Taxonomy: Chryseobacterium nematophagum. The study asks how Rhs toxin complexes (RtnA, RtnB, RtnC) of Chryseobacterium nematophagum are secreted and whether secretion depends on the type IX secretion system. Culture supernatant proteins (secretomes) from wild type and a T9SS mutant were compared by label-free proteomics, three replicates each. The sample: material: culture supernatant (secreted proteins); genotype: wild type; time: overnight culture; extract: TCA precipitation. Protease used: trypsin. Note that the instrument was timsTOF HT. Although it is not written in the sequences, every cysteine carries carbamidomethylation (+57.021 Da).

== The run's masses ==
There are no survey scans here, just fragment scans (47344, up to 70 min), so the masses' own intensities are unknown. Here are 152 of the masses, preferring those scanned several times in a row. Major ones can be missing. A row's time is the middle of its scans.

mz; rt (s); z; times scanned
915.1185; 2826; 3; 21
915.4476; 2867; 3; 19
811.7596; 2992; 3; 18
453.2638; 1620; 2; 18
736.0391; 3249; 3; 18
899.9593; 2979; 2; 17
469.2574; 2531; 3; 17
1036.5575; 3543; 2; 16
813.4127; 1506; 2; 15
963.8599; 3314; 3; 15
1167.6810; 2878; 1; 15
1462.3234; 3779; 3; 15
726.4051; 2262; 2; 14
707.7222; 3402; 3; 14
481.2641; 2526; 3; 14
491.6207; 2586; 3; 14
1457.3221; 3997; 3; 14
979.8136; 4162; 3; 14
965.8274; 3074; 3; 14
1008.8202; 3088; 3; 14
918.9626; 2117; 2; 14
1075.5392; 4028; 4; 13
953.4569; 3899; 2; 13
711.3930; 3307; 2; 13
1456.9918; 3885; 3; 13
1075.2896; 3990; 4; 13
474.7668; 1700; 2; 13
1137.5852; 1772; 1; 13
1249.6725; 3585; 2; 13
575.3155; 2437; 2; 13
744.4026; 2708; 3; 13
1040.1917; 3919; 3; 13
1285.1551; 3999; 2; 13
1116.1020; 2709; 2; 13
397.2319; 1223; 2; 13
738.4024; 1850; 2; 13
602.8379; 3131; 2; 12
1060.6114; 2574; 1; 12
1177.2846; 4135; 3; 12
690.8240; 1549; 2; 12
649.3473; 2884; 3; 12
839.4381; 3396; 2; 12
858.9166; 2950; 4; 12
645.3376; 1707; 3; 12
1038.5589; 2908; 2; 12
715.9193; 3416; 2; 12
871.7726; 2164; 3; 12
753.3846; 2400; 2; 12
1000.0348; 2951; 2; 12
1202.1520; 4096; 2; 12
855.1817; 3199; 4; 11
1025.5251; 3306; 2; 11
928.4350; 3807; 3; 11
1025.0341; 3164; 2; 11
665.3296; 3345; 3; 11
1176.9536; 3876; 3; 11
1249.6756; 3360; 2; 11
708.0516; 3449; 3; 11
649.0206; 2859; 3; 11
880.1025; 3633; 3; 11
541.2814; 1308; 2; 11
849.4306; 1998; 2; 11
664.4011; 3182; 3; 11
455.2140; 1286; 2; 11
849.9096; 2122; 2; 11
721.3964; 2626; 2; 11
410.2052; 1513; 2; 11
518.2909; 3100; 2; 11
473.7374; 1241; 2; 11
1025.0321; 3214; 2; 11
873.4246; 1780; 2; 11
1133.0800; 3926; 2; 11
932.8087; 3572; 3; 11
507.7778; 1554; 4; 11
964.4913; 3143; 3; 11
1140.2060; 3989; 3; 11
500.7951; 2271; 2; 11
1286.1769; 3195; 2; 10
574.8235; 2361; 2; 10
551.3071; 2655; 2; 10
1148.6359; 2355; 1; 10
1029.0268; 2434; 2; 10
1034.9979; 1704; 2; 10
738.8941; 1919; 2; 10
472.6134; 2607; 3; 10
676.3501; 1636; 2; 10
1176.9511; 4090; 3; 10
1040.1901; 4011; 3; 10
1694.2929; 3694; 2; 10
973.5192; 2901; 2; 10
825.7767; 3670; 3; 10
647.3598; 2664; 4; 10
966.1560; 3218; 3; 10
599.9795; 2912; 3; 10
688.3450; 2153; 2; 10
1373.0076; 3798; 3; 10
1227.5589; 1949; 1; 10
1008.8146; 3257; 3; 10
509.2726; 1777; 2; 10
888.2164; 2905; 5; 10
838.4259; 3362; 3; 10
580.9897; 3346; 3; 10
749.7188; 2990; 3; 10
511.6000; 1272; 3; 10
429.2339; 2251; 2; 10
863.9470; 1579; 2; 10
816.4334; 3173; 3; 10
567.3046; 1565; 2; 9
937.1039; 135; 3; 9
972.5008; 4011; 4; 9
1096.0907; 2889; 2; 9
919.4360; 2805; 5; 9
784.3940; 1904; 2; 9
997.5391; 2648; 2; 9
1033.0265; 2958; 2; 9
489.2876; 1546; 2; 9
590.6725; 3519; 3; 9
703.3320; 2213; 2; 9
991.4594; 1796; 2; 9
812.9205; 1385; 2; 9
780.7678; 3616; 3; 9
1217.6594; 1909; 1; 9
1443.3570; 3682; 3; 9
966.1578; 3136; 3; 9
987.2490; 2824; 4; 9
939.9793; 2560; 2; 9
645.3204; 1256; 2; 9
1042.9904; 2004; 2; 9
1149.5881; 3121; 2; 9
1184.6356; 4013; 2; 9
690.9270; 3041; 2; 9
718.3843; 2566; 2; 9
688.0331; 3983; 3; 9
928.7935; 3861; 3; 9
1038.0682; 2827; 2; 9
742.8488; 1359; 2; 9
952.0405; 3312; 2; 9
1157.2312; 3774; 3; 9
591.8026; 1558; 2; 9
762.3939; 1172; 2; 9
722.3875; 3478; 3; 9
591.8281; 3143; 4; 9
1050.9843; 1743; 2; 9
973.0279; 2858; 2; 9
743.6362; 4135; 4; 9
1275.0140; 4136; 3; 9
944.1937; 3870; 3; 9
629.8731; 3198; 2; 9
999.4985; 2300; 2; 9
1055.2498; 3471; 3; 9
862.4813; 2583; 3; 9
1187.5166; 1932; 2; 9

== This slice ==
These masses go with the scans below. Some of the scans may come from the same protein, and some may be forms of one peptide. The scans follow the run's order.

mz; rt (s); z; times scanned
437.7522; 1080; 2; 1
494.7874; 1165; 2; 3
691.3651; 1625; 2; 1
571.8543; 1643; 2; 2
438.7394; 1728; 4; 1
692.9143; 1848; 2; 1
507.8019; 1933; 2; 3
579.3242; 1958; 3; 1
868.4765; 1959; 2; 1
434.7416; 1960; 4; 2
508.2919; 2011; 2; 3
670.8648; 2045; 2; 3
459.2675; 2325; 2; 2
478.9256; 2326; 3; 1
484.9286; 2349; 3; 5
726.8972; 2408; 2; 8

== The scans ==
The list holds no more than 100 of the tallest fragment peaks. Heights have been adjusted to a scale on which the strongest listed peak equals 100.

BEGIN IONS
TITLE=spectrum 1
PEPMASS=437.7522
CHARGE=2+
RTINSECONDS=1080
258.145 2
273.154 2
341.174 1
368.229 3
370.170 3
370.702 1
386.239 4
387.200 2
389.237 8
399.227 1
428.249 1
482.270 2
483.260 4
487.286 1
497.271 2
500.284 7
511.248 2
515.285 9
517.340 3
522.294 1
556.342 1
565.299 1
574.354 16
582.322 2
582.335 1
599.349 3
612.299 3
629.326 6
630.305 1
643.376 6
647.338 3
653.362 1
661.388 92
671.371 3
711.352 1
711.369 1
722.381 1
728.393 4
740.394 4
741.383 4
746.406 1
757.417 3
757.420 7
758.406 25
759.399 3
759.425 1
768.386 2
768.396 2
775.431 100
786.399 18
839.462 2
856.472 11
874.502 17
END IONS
Suggested sequence: VNSGKLEK (prob. 99%)
Source protein: T9SS C-terminal target domain-containing protein (D1632_11050, A0A3M7LD22)
Fragment annotation:
389.24,y3 +LEK
517.34,y4 +K
574.35,y5 +G
661.39,y6 +S
775.43,y7 +N
599.35,b6
728.39,b7 +E
258.15,y2-H2O
556.34,y5-H2O
643.38,y6-H2O
757.42,y7-H2O
758.41,y7-NH3
582.32,b6-NH3
711.37,b7-NH3
273.15,a3
874.50,parent
386.24,int SGKL
387.20,int NSGK
428.25,int GKLE

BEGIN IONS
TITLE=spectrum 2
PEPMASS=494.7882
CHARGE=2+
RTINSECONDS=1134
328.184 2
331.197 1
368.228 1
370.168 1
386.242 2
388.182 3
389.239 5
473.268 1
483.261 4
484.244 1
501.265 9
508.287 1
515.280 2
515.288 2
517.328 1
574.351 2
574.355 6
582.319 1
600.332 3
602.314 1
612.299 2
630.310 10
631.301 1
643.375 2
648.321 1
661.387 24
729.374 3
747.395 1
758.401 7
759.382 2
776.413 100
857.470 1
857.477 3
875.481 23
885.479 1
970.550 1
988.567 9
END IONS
Relative to scan 1, this peptide measures about 114.07 Da heavier. Recurring here: that scan's y3, y5 and y6.
Suggested sequence: LVN(deam)SGKLEK (prob. 99%)
Source protein: T9SS C-terminal target domain-containing protein (D1632_11050, A0A3M7LD22)
Fragment annotation:
389.24,y3 +LEK
574.36,y5 +GK
661.39,y6 +S
331.20,y6 2+
776.41,y7 +N(deam)
875.48,y8 +V
328.18,b3 +LVN(deam)
600.33,b6 +SGK
643.38,y6-H2O
758.40,y7-H2O
759.38,y7-NH3
857.47,y8-H2O
582.32,b6-H2O
988.57,parent
386.24,int SGKL
388.18,int N(deam)SGK

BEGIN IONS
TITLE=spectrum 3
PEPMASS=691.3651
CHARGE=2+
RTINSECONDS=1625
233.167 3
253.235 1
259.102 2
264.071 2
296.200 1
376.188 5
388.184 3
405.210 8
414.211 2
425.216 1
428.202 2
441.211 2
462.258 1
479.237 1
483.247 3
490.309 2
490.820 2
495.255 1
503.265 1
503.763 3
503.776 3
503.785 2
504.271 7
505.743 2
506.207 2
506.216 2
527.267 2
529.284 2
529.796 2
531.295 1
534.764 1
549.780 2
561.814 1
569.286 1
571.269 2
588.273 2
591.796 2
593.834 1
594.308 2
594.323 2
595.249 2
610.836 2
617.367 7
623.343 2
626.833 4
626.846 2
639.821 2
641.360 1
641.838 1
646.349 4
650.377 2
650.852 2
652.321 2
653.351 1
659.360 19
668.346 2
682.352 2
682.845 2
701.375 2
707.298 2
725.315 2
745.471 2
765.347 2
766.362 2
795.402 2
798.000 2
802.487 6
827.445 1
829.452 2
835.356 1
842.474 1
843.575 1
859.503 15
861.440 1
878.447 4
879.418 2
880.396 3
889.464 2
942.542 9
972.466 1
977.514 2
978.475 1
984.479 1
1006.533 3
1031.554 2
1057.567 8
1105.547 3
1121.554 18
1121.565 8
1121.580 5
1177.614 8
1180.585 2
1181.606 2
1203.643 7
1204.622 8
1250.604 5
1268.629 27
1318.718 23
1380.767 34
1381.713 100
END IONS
Suggested sequence: IFDM(ox)GGKLVNSGK (prob. 99%)
Source protein: T9SS C-terminal target domain-containing protein (D1632_11050, A0A3M7LD22)
Fragment annotation:
405.21,y4
504.27,y5 +V
617.37,y6 +L
745.47,y7 +K
802.49,y8 +G
859.50,y9 +G
1006.53,y10 +M(ox)
503.78,y10 2+
1121.57,y11 +D
1268.63,y12 +F
376.19,b3 +IFD
765.35,b7
878.45,b8 +L
977.51,b9 +V
388.18,y4-NH3
842.47,y9-NH3
942.54,y10-CH4SO
495.26,y10-NH3 2+
1057.57,y11-CH4SO
1250.60,y12-H2O
233.17,a2
659.36,parent-CH4SO 2+
682.35,parent-H2O 2+
682.85,parent-NH3 2+
1381.71,parent

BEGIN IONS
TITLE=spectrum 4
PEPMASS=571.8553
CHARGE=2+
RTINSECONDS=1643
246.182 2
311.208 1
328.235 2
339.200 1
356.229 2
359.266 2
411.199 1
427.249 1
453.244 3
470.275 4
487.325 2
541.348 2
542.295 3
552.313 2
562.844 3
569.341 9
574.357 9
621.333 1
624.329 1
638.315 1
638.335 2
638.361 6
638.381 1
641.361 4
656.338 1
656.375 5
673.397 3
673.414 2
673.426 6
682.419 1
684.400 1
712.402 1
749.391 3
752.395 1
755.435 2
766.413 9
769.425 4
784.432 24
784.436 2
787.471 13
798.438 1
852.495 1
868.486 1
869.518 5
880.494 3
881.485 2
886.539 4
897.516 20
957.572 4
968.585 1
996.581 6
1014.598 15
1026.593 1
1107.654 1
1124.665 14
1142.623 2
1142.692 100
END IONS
Suggested sequence: KGAVNVSQLVK (prob. 99%)
Source protein: T9SS C-terminal target domain-containing protein (D1632_11050, A0A3M7LD22)
Fragment annotation:
246.18,y2 +VK
359.27,y3 +L
487.33,y4 +Q
574.36,y5 +S
673.43,y6 +V
787.47,y7 +N
886.54,y8 +V
957.57,y9 +A
1014.60,y10 +G
356.23,b4
470.28,b5 +N
569.34,b6 +V
656.38,b7 +S
784.43,b8 +Q
897.52,b9 +L
996.58,b10 +V
869.52,y8-NH3
339.20,b4-NH3
453.24,b5-NH3
552.31,b6-NH3
638.36,b7-H2O
766.41,b8-H2O
880.49,b9-NH3
328.24,a4
541.35,a6
968.59,a10
562.84,parent-H2O 2+
1142.69,parent

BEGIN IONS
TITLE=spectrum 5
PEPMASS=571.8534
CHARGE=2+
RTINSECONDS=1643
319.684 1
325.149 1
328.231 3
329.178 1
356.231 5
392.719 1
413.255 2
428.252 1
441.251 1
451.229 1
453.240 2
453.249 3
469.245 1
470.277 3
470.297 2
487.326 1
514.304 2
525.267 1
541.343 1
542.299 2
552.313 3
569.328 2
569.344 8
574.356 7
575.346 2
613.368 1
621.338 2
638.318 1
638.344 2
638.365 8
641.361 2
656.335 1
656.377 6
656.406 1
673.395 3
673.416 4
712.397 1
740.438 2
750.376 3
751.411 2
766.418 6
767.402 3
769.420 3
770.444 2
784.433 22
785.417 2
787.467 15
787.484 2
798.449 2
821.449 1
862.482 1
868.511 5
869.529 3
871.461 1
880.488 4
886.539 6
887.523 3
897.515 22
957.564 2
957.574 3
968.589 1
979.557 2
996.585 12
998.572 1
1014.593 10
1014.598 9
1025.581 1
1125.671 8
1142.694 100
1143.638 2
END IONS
Same precursor as scan 4 and at about the same time. Shared peaks include that scan's b10, y4, y5, y6, y7, y8, y9 and y10.
Suggested sequence: KGAVNVSQLVK (prob. 99%)
Source protein: T9SS C-terminal target domain-containing protein (D1632_11050, A0A3M7LD22)
Fragment annotation:
487.33,y4
574.36,y5 +S
673.42,y6 +V
787.47,y7 +N
886.54,y8 +V
957.57,y9 +A
1014.59,y10 +G
356.23,b4
470.28,b5 +N
569.34,b6 +V
656.38,b7 +S
784.43,b8 +Q
392.72,b8 2+
897.52,b9 +L
996.59,b10 +V
470.30,y4-NH3
656.41,y6-NH3
770.44,y7-NH3
453.25,b5-NH3
552.31,b6-NH3
638.37,b7-H2O
319.68,b7-H2O 2+
766.42,b8-H2O
767.40,b8-NH3
880.49,b9-NH3
979.56,b10-NH3
541.34,a6
968.59,a10
1142.69,parent
428.25,int VSQL

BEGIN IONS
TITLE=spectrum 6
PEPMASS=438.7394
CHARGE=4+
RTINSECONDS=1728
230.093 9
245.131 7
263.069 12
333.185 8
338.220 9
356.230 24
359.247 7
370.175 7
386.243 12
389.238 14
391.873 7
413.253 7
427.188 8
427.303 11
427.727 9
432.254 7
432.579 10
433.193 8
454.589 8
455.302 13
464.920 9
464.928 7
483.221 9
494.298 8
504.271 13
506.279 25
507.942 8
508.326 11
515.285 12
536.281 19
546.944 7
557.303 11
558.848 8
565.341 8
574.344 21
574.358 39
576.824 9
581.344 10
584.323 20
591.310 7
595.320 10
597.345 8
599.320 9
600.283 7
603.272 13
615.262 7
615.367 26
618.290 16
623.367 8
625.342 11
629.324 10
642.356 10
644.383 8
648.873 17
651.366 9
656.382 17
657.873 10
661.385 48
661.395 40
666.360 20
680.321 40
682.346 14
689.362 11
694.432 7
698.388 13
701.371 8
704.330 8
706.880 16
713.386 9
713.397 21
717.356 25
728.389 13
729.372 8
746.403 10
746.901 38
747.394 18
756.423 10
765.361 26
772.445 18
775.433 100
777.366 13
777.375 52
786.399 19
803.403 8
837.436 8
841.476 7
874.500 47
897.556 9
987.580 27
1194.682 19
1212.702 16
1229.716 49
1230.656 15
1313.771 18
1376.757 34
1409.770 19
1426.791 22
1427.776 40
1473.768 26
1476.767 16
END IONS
Relative to scan 3, this peptide measures about 370.21 Da heavier. Recurring here: that scan's b7. Moved by the same mass: scan 3's y4 to 775.43 (y7 here), y5 to 874.50 (y8 here), y6 to 987.58 (y9 here), y9 to 1229.72 (y12 here), y10 to 1376.76 (y13 here).
Suggested sequence: IFDM(ox)GGKLVNSGKLEK (prob. 99%)
Source protein: T9SS C-terminal target domain-containing protein (D1632_11050, A0A3M7LD22)
Fragment annotation:
389.24,y3 +LEK
574.36,y5 +GK
661.39,y6 +S
775.43,y7 +N
874.50,y8 +V
987.58,y9 +L
494.30,y9 2+
1229.72,y12 +GGK
615.37,y12 2+
1376.76,y13 +M(ox)
746.40,y14 2+ +D
765.36,b7
682.35,b13 2+
1476.77,b14 +L
803.40,b15 2+ +E
1212.70,y12-NH3
1427.78,y14-CH4SO
1473.77,y14-H2O
356.23,int GGKL

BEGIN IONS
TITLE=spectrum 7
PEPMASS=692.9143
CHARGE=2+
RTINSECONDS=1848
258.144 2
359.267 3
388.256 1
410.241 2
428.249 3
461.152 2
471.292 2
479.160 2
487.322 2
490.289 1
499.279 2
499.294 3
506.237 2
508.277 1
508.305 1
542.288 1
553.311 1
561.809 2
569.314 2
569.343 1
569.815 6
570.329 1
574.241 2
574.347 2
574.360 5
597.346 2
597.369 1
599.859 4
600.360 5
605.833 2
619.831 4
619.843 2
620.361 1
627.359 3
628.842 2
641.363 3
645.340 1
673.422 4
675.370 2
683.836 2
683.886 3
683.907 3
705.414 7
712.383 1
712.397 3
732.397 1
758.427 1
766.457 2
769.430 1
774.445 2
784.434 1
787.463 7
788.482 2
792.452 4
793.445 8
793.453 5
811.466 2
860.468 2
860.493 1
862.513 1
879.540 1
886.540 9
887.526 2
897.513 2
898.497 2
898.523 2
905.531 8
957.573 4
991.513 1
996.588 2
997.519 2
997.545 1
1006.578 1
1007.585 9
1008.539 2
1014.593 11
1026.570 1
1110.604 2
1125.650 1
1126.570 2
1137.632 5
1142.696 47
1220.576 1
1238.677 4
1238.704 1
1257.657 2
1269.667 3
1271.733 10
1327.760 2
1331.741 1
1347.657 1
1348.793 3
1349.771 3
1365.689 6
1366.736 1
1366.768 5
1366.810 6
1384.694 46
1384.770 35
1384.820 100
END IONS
Against scan 4, this peptide measures about 242.12 Da heavier. The peaks in common include scan 4's y3, y4, y5, y6, y7, y8, y9 and y10. Moved by the same mass: scan 4's b5 to 712.40 (b7 here), b6 to 811.47 (b8 here), b7 to 898.50 (b9 here), b8 to 1026.57 (b10 here), b10 to 1238.70 (b12 here).
Suggested sequence: LEKGAVNVSQLVK (prob. 99%)
Source protein: T9SS C-terminal target domain-containing protein (D1632_11050, A0A3M7LD22)
Fragment annotation:
359.27,y3 +LVK
487.32,y4 +Q
574.36,y5 +S
673.42,y6 +V
787.46,y7 +N
886.54,y8 +V
957.57,y9 +A
1014.59,y10 +G
1142.70,y11 +K
1271.73,y12 +E
428.25,b4
499.29,b5 +A
712.40,b7 +VN
811.47,b8 +V
898.50,b9 +S
1026.57,b10 +Q
570.33,b11 2+ +L
1238.70,b12 +V
996.59,y10-H2O
1125.65,y11-NH3
627.36,y12-H2O 2+
410.24,b4-H2O
793.45,b8-H2O
1008.54,b10-H2O
561.81,b11-NH3 2+
471.29,a5
683.91,parent-H2O 2+
1384.82,parent
Probably mixed in: DMMTISSKETLK, 2+, precursor 692.34. Ions: b4 479.16, y4 490.29, y6 705.41, y7 792.45, y8 905.53, y9 1006.58

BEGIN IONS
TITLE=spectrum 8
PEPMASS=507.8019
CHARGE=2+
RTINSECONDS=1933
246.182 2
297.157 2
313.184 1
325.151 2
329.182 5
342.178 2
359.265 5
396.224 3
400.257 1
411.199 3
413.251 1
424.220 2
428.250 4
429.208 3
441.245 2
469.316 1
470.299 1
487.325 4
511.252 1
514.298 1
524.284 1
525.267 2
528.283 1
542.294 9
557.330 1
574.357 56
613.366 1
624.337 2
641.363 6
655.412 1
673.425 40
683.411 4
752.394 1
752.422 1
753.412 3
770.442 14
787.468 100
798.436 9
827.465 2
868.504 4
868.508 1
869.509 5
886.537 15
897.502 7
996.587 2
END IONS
Relative to scan 5, the neutral mass is about 128.10 Da lighter. The peaks in common include that scan's y4, y5, y6, y7 and y8. Moved by the same mass: scan 5's b5 to 342.18 (b4 here), b6 to 441.25 (b5 here), b7 to 528.28 (b6 here).
Suggested sequence: GAVNVSQLVK (prob. 99%)
Source protein: T9SS C-terminal target domain-containing protein (D1632_11050, A0A3M7LD22)
Fragment annotation:
246.18,y2 +VK
359.27,y3 +L
487.33,y4 +Q
574.36,y5 +S
673.43,y6 +V
787.47,y7 +N
886.54,y8 +V
342.18,b4
441.25,b5 +V
528.28,b6 +S
469.32,y4-H2O
470.30,y4-NH3
557.33,y5-NH3
655.41,y6-H2O
770.44,y7-NH3
869.51,y8-NH3
325.15,b4-NH3
424.22,b5-NH3
511.25,b6-NH3
752.39,b8-NH3
413.25,a5
329.18,int SQL
428.25,int VSQL
429.21,int NVSQ

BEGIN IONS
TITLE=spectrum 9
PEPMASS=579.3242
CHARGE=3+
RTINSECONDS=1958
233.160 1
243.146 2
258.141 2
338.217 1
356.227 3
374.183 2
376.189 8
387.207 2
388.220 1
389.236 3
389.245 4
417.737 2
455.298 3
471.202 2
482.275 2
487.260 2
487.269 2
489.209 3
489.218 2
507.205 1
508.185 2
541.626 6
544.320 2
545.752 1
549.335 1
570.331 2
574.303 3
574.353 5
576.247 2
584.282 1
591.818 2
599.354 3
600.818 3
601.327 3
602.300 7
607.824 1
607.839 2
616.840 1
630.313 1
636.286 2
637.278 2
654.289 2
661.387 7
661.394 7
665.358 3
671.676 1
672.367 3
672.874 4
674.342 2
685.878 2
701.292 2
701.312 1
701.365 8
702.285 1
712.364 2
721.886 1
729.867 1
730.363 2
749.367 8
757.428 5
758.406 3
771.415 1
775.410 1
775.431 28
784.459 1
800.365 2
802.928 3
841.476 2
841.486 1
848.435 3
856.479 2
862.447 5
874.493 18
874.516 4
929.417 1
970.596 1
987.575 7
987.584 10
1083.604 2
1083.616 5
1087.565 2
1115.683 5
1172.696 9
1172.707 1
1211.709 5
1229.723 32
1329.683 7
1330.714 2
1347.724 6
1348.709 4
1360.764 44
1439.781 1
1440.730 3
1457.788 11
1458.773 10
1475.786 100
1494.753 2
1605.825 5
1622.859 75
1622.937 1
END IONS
Relative to scan 6, this peptide measures about 15.98 Da lighter. Recurring here: scan 6's y3, y5, y6, y7, y8, y9 and y12. Moved by the same mass: that scan's b7 to 749.37, y13 to 1360.76.
Suggested sequence: IFDMGGKLVNSGKLEK (prob. 99%)
Source protein: T9SS C-terminal target domain-containing protein (D1632_11050, A0A3M7LD22)
Fragment annotation:
389.24,y3 +LEK
574.35,y5 +GK
661.39,y6 +S
775.43,y7 +N
388.22,y7 2+
874.49,y8 +V
987.58,y9 +L
1115.68,y10 +K
1172.70,y11 +G
1229.72,y12 +G
1360.76,y13 +M
1475.79,y14 +D
1622.86,y15 +F
541.63,y15 3+
376.19,b3 +IFD
749.37,b7
862.45,b8 +L
1347.72,b13
258.14,y2-H2O
757.43,y7-H2O
758.41,y7-NH3
856.48,y8-H2O
549.34,y10-H2O 2+
1211.71,y12-H2O
672.37,y13-NH3 2+
1457.79,y14-H2O
1458.77,y14-NH3
1605.83,y15-NH3
802.93,y15-H2O 2+
243.15,b2-H2O
489.22,b4-H2O
1329.68,b13-H2O
665.36,b13-H2O 2+
721.89,b14-H2O 2+
356.23,int GGKL
455.30,int KLVN
672.87,y13-NH3 2+ 13C

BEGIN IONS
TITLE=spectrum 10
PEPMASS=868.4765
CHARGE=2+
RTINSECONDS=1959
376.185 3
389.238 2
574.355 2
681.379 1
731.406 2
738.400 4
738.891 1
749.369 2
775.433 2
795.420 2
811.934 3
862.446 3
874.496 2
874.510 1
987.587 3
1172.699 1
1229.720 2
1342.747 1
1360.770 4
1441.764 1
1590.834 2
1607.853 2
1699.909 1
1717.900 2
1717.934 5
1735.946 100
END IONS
Same neutral mass as scan 9, at another charge and at about the same time. Recurring here: scan 9's y3, y5, y7, y8, y9, y11, y12 and y13.
Suggested sequence: IFDMGGKLVNSGKLEK (prob. 99%)
Source protein: T9SS C-terminal target domain-containing protein (D1632_11050, A0A3M7LD22)
Fragment annotation:
389.24,y3 +LEK
574.36,y5 +GK
775.43,y7 +NS
874.50,y8 +V
987.59,y9 +L
1172.70,y11 +GK
1229.72,y12 +G
1360.77,y13 +M
738.40,y14 2+ +D
811.93,y15 2+ +F
376.19,b3 +IFD
749.37,b7
862.45,b8 +L
795.42,b15 2+
1342.75,y13-H2O
1735.95,parent

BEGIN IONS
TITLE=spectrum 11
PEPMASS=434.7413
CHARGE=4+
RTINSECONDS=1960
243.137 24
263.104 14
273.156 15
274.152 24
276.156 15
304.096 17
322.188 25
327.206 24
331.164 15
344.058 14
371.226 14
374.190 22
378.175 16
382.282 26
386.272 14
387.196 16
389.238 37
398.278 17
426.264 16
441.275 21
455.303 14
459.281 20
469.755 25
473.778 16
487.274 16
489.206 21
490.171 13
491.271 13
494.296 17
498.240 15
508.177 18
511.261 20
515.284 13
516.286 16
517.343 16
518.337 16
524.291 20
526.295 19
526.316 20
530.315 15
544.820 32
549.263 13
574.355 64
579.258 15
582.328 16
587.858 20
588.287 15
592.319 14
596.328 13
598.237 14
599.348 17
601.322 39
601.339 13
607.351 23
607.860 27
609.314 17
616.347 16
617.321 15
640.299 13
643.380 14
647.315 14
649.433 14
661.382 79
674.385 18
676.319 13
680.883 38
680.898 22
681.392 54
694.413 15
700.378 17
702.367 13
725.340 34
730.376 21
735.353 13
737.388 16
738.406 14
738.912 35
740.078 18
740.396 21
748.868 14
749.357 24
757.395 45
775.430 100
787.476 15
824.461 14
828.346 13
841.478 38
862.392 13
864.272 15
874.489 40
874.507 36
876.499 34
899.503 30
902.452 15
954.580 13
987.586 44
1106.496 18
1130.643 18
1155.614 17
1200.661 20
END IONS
The same neutral mass as scan 10, in a different charge state and at about the same time. The peaks in common include scan 10's b7, y3, y5, y7, y8, y9 and y14 2+.
Suggested sequence: IFDMGGKLVNSGKLEK (prob. 99%)
Source protein: T9SS C-terminal target domain-containing protein (D1632_11050, A0A3M7LD22)
Fragment annotation:
276.16,y2 +EK
389.24,y3 +L
517.34,y4 +K
574.36,y5 +G
661.38,y6 +S
775.43,y7 +N
874.51,y8 +V
987.59,y9 +L
494.30,y9 2+
680.88,y13 2+
738.41,y14 2+ +D
749.36,b7
371.23,y3-H2O
643.38,y6-H2O
322.19,y6-H2O 2+
273.16,int SGK
304.10,int DMG
387.20,int NSGK
398.28,int GKLV

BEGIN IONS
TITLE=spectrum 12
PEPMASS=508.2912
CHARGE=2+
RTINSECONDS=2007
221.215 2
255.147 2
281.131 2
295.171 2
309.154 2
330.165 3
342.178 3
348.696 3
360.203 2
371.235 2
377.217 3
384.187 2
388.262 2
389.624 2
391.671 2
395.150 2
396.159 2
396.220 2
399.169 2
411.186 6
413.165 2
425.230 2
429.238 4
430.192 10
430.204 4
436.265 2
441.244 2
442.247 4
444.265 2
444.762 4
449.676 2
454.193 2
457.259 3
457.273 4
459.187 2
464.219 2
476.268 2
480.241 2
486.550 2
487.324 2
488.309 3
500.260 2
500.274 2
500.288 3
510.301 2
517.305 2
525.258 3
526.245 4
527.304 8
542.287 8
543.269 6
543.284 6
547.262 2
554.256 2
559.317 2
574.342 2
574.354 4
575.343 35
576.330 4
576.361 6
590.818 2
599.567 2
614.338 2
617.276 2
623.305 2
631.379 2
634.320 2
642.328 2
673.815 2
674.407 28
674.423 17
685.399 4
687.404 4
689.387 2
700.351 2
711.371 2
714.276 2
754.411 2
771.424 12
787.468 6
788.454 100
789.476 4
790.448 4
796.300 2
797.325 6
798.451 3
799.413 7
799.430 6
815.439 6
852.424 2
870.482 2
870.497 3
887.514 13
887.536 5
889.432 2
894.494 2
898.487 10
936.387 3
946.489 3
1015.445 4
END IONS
Against scan 8, this peptide measures about 0.98 Da heavier. Recurring here: scan 8's b4 and b5. Moved by the same mass: that scan's y4 to 488.31, y5 to 575.34, y6 to 674.41, y7 to 788.45, y8 to 887.51.
Suggested sequence: GAVNVSQ(deam)LVK (prob. 95%)
Source protein: T9SS C-terminal target domain-containing protein (D1632_11050, A0A3M7LD22)
Fragment annotation:
488.31,y4
575.34,y5 +S
674.41,y6 +V
788.45,y7 +N
887.51,y8 +V
444.27,y8 2+
342.18,b4
441.24,b5 +V
771.42,y7-NH3
870.50,y8-NH3
330.17,int SQ(deam)L
429.24,int VSQ(deam)L
430.19,int NVSQ(deam)

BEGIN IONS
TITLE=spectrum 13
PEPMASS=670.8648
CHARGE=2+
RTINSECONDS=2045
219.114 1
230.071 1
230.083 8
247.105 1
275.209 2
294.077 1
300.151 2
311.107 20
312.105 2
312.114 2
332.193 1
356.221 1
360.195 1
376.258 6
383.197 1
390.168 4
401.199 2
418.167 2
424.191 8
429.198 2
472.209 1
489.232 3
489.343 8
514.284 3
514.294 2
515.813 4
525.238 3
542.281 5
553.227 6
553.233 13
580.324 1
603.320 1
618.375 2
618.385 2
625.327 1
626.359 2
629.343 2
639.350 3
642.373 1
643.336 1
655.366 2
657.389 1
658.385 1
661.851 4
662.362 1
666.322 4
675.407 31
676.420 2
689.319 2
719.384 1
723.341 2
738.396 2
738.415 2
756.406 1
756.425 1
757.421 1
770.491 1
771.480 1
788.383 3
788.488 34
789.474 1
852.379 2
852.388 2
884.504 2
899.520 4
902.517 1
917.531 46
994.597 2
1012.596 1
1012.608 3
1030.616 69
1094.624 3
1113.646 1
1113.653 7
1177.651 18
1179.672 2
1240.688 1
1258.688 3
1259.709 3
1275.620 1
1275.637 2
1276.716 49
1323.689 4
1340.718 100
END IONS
Suggested sequence: YM(ox)IEIGEITKK (prob. 99%)
Source protein: T9SS C-terminal target domain-containing protein (D1632_11050, A0A3M7LD22)
Fragment annotation:
275.21,y2 +KK
376.26,y3 +T
489.34,y4 +I
618.39,y5 +E
675.41,y6 +G
788.49,y7 +I
917.53,y8 +E
1030.62,y9 +I
515.81,y9 2+
1177.65,y10 +M(ox)
311.11,b2 +YM(ox)
424.19,b3 +I
553.23,b4 +E
666.32,b5 +I
723.34,b6 +G
852.38,b7 +E
657.39,y6-H2O
658.39,y6-NH3
899.52,y8-H2O
1012.61,y9-H2O
1113.65,y10-CH4SO
580.32,y10-H2O 2+
360.20,b3-CH4SO
489.23,b4-CH4SO
788.38,b7-CH4SO
525.24,a4
661.85,parent-H2O 2+
1340.72,parent
356.22,int IEI
390.17,int M(ox)IE
429.20,int EIGE

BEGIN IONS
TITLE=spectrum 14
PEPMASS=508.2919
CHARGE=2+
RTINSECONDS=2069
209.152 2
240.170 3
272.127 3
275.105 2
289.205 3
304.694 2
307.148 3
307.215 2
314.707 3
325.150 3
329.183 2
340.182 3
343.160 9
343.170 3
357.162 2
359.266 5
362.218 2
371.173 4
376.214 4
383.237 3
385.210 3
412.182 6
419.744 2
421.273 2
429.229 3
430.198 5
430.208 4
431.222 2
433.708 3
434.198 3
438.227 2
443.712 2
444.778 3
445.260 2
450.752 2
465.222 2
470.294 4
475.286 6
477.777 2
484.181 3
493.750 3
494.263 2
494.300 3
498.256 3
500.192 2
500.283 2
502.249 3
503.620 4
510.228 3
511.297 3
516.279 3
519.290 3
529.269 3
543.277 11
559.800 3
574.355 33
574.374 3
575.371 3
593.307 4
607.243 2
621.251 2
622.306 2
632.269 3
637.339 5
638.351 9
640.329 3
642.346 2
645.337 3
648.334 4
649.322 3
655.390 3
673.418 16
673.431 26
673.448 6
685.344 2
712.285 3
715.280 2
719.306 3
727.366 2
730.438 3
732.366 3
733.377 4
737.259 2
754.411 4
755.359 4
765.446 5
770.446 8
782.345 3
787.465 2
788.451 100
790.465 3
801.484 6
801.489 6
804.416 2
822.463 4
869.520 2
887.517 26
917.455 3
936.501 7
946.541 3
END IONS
Compared with scan 8, the neutral mass is about 0.98 Da heavier. Shared peaks include that scan's y3, y5 and y6. Shifted by that mass: scan 8's b4 to 343.16, b6 to 529.27, y7 to 788.45, y8 to 887.52.
Suggested sequence: GAVN(deam)VSQLVK (prob. 99%)
Source protein: T9SS C-terminal target domain-containing protein (D1632_11050, A0A3M7LD22)
Fragment annotation:
359.27,y3 +LVK
574.36,y5 +SQ
673.42,y6 +V
788.45,y7 +N(deam)
887.52,y8 +V
343.16,b4
529.27,b6 +VS
470.29,y4-NH3
770.45,y7-H2O
869.52,y8-H2O
325.15,b4-H2O
329.18,int SQL
385.21,int AVN(deam)V

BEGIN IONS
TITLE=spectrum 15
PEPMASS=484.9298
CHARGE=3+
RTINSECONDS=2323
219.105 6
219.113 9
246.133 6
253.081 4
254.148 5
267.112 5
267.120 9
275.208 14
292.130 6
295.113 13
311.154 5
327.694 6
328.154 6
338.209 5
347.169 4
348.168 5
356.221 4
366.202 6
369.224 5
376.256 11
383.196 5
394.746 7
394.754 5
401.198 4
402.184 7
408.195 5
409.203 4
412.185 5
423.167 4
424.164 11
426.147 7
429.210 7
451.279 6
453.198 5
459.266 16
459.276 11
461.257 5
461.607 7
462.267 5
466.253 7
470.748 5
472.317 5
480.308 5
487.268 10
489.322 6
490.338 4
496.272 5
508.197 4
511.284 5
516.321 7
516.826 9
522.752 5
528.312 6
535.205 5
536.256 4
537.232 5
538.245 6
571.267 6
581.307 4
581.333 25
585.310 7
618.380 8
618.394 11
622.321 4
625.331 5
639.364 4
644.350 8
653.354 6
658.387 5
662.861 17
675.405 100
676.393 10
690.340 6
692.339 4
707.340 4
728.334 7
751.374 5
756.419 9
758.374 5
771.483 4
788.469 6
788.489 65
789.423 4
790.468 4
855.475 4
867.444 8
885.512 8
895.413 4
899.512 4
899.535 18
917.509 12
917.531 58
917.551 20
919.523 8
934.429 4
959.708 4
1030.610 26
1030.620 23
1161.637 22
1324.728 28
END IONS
Against scan 13, this peptide measures about 112.05 Da heavier. The peaks in common include scan 13's y2, y3, y5, y6, y7, y8 and y9. Shifted by that mass: scan 13's b2 to 423.17 (b4 here), b3 to 536.26 (b5 here).
Suggested sequence: GAYMIEIGEITKK (prob. 99%)
Source protein: T9SS C-terminal target domain-containing protein (D1632_11050, A0A3M7LD22)
Fragment annotation:
275.21,y2 +KK
376.26,y3 +T
618.38,y5 +EI
675.41,y6 +G
338.21,y6 2+
788.49,y7 +I
394.75,y7 2+
917.53,y8 +E
459.27,y8 2+
1030.61,y9 +I
1161.64,y10 +M
581.33,y10 2+
1324.73,y11 +Y
662.86,y11 2+
292.13,b3 +GAY
423.17,b4 +M
536.26,b5 +I
472.32,y4-NH3
658.39,y6-NH3
899.51,y8-H2O
295.11,int YM
408.20,int YMI

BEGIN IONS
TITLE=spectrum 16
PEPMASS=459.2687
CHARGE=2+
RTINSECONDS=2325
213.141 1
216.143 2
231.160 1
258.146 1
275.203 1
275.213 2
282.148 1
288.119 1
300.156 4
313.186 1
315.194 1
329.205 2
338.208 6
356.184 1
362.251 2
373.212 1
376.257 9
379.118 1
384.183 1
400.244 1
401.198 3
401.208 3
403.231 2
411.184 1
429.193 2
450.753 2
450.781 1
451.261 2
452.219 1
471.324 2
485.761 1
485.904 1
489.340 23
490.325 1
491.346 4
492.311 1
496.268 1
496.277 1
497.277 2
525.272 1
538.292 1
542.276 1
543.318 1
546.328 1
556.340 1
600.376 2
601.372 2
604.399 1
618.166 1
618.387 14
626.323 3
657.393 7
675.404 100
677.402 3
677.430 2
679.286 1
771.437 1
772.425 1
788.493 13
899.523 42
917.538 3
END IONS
Relative to scan 15, this peptide measures about 535.24 Da lighter. The peaks in common include scan 15's y2, y3, y5, y6, y6 2+ and y7.
Suggested sequence: EIGEITKK (prob. 99%)
Source protein: T9SS C-terminal target domain-containing protein (D1632_11050, A0A3M7LD22)
Fragment annotation:
275.21,y2 +KK
376.26,y3 +T
489.34,y4 +I
618.39,y5 +E
675.40,y6 +G
338.21,y6 2+
788.49,y7 +I
300.16,b3 +EIG
429.19,b4 +E
542.28,b5 +I
771.44,b7 +TK
471.32,y4-H2O
600.38,y5-H2O
657.39,y6-H2O
329.21,y6-H2O 2+
282.15,b3-H2O
411.18,b4-H2O
401.21,a4
450.75,parent-NH3 2+
917.54,parent

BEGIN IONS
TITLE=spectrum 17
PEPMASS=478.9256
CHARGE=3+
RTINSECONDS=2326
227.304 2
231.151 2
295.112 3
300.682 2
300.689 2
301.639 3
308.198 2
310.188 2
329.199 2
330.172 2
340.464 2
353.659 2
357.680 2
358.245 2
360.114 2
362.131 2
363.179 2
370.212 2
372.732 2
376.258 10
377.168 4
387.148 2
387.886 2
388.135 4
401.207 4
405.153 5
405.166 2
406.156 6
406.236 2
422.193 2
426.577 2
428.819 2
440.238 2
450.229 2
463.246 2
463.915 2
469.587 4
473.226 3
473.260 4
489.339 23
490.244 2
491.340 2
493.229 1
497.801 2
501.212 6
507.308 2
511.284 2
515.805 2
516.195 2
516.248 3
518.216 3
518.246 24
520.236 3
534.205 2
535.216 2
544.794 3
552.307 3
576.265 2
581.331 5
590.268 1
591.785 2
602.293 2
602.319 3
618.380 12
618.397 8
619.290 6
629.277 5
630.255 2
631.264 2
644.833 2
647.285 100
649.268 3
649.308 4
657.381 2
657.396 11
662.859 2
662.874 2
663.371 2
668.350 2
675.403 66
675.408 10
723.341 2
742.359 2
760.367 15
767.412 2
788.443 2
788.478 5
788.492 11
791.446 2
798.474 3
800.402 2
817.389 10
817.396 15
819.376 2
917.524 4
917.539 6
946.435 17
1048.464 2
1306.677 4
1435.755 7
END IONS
Suggested sequence: unknown

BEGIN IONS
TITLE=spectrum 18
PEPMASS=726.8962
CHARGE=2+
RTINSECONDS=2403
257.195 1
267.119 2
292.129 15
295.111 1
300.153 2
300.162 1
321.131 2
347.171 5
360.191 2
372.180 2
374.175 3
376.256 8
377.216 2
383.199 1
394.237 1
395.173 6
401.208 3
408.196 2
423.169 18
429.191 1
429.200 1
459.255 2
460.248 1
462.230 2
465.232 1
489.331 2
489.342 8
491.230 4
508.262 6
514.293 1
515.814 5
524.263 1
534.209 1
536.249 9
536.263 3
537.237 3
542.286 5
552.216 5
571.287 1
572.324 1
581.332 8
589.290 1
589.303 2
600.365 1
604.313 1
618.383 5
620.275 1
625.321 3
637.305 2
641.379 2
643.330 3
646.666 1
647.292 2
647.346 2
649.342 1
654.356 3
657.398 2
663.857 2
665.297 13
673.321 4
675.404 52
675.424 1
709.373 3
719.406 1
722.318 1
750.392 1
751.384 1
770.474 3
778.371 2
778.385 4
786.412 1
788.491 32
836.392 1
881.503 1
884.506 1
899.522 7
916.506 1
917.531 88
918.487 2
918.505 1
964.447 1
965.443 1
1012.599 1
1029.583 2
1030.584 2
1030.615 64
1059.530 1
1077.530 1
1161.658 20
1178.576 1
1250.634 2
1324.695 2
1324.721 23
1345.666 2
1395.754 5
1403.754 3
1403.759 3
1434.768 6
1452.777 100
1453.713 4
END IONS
The same neutral mass as scan 15, in a different charge state. Recurring here: scan 15's y5, y6, y7, y8, y9, y10, y10 2+ and y11.
Suggested sequence: GAYMIEIGEITKK (prob. 99%)
Source protein: T9SS C-terminal target domain-containing protein (D1632_11050, A0A3M7LD22)
Fragment annotation:
376.26,y3 +TKK
489.34,y4 +I
618.38,y5 +E
675.40,y6 +G
788.49,y7 +I
917.53,y8 +E
1030.62,y9 +I
515.81,y9 2+
1161.66,y10 +M
581.33,y10 2+
1324.72,y11 +Y
1395.75,y12 +A
292.13,b3 +GAY
423.17,b4 +M
536.25,b5 +I
665.30,b6 +E
778.39,b7 +I
964.45,b9 +GE
1077.53,b10 +I
1178.58,b11 +T
257.20,y2-H2O
657.40,y6-H2O
770.47,y7-H2O
899.52,y8-H2O
1012.60,y9-H2O
572.32,y10-H2O 2+
654.36,y11-NH3 2+
647.29,b6-H2O
395.17,a4
508.26,a5
637.31,a6
750.39,a7
1452.78,parent
267.12,int YM-CO
295.11,int YM
374.18,int MIE
408.20,int YMI
429.20,int EIGE
537.24,int YMIE
965.44,b9 13C

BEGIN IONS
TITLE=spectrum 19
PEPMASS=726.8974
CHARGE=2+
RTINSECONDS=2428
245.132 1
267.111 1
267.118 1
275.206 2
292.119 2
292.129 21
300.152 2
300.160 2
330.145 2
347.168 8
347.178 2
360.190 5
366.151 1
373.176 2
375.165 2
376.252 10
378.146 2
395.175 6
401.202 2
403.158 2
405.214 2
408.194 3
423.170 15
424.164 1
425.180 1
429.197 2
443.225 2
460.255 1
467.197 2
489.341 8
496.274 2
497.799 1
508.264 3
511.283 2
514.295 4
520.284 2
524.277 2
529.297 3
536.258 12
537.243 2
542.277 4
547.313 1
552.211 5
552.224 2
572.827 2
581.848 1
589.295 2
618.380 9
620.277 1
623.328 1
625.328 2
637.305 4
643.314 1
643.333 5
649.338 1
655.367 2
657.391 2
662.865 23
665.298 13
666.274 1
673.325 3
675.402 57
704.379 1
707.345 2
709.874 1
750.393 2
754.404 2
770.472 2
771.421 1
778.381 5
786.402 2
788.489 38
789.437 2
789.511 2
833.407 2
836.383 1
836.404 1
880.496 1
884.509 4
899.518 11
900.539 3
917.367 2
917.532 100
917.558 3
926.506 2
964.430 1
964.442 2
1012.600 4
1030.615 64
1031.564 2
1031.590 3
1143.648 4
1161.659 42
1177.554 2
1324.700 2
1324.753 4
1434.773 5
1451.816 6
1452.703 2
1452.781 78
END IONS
The same precursor as scan 18 and at about the same time. Recurring here: scan 18's y3, y4, y5, y6, y7, y8, y9 and y10.
Suggested sequence: GAYMIEIGEITKK (prob. 99%)
Source protein: T9SS C-terminal target domain-containing protein (D1632_11050, A0A3M7LD22)
Fragment annotation:
275.21,y2 +KK
376.25,y3 +T
489.34,y4 +I
618.38,y5 +E
675.40,y6 +G
788.49,y7 +I
917.53,y8 +E
1030.62,y9 +I
1161.66,y10 +M
662.87,y11 2+ +Y
292.13,b3 +GAY
423.17,b4 +M
536.26,b5 +I
665.30,b6 +E
778.38,b7 +I
964.44,b9 +GE
657.39,y6-H2O
770.47,y7-H2O
899.52,y8-H2O
1012.60,y9-H2O
1143.65,y10-H2O
572.83,y10-NH3 2+
395.18,a4
637.31,a6
1452.78,parent
245.13,int MI
366.15,int AYM
401.20,int GEIT
408.19,int YMI
429.20,int EIGE

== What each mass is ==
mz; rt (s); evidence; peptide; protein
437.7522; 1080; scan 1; VNSGKLEK; T9SS C-terminal target domain-containing protein (A0A3M7LD22)
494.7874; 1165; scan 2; LVN(deam)SGKLEK; T9SS C-terminal target domain-containing protein (A0A3M7LD22)
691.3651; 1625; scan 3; IFDM(ox)GGKLVNSGK; T9SS C-terminal target domain-containing protein (A0A3M7LD22)
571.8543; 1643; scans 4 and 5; KGAVNVSQLVK; T9SS C-terminal target domain-containing protein (A0A3M7LD22)
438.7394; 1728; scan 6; IFDM(ox)GGKLVNSGKLEK; T9SS C-terminal target domain-containing protein (A0A3M7LD22)
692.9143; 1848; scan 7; LEKGAVNVSQLVK; T9SS C-terminal target domain-containing protein (A0A3M7LD22)
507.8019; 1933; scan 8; GAVNVSQLVK; T9SS C-terminal target domain-containing protein (A0A3M7LD22)
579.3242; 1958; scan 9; IFDMGGKLVNSGKLEK; T9SS C-terminal target domain-containing protein (A0A3M7LD22)
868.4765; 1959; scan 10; IFDMGGKLVNSGKLEK; T9SS C-terminal target domain-containing protein (A0A3M7LD22)
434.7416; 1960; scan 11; IFDMGGKLVNSGKLEK; T9SS C-terminal target domain-containing protein (A0A3M7LD22)
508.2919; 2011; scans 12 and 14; GAVN(deam)VSQLVK; T9SS C-terminal target domain-containing protein (A0A3M7LD22)
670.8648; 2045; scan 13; YM(ox)IEIGEITKK; T9SS C-terminal target domain-containing protein (A0A3M7LD22)
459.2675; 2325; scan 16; EIGEITKK; T9SS C-terminal target domain-containing protein (A0A3M7LD22)
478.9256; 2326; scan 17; not assigned; -
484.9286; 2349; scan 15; GAYMIEIGEITKK; T9SS C-terminal target domain-containing protein (A0A3M7LD22)
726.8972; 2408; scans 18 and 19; GAYMIEIGEITKK; T9SS C-terminal target domain-containing protein (A0A3M7LD22)

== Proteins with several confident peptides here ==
- Scans 1, 2, 3, 4, 5, 6, 7, 8, 9, 10, 11, 12, 13, 14, 15, 16, 18 and 19: 10 peptides of T9SS C-terminal target domain-containing protein (D1632_11050, A0A3M7LD22). These scans cover residues 933-971 of its 975 residues.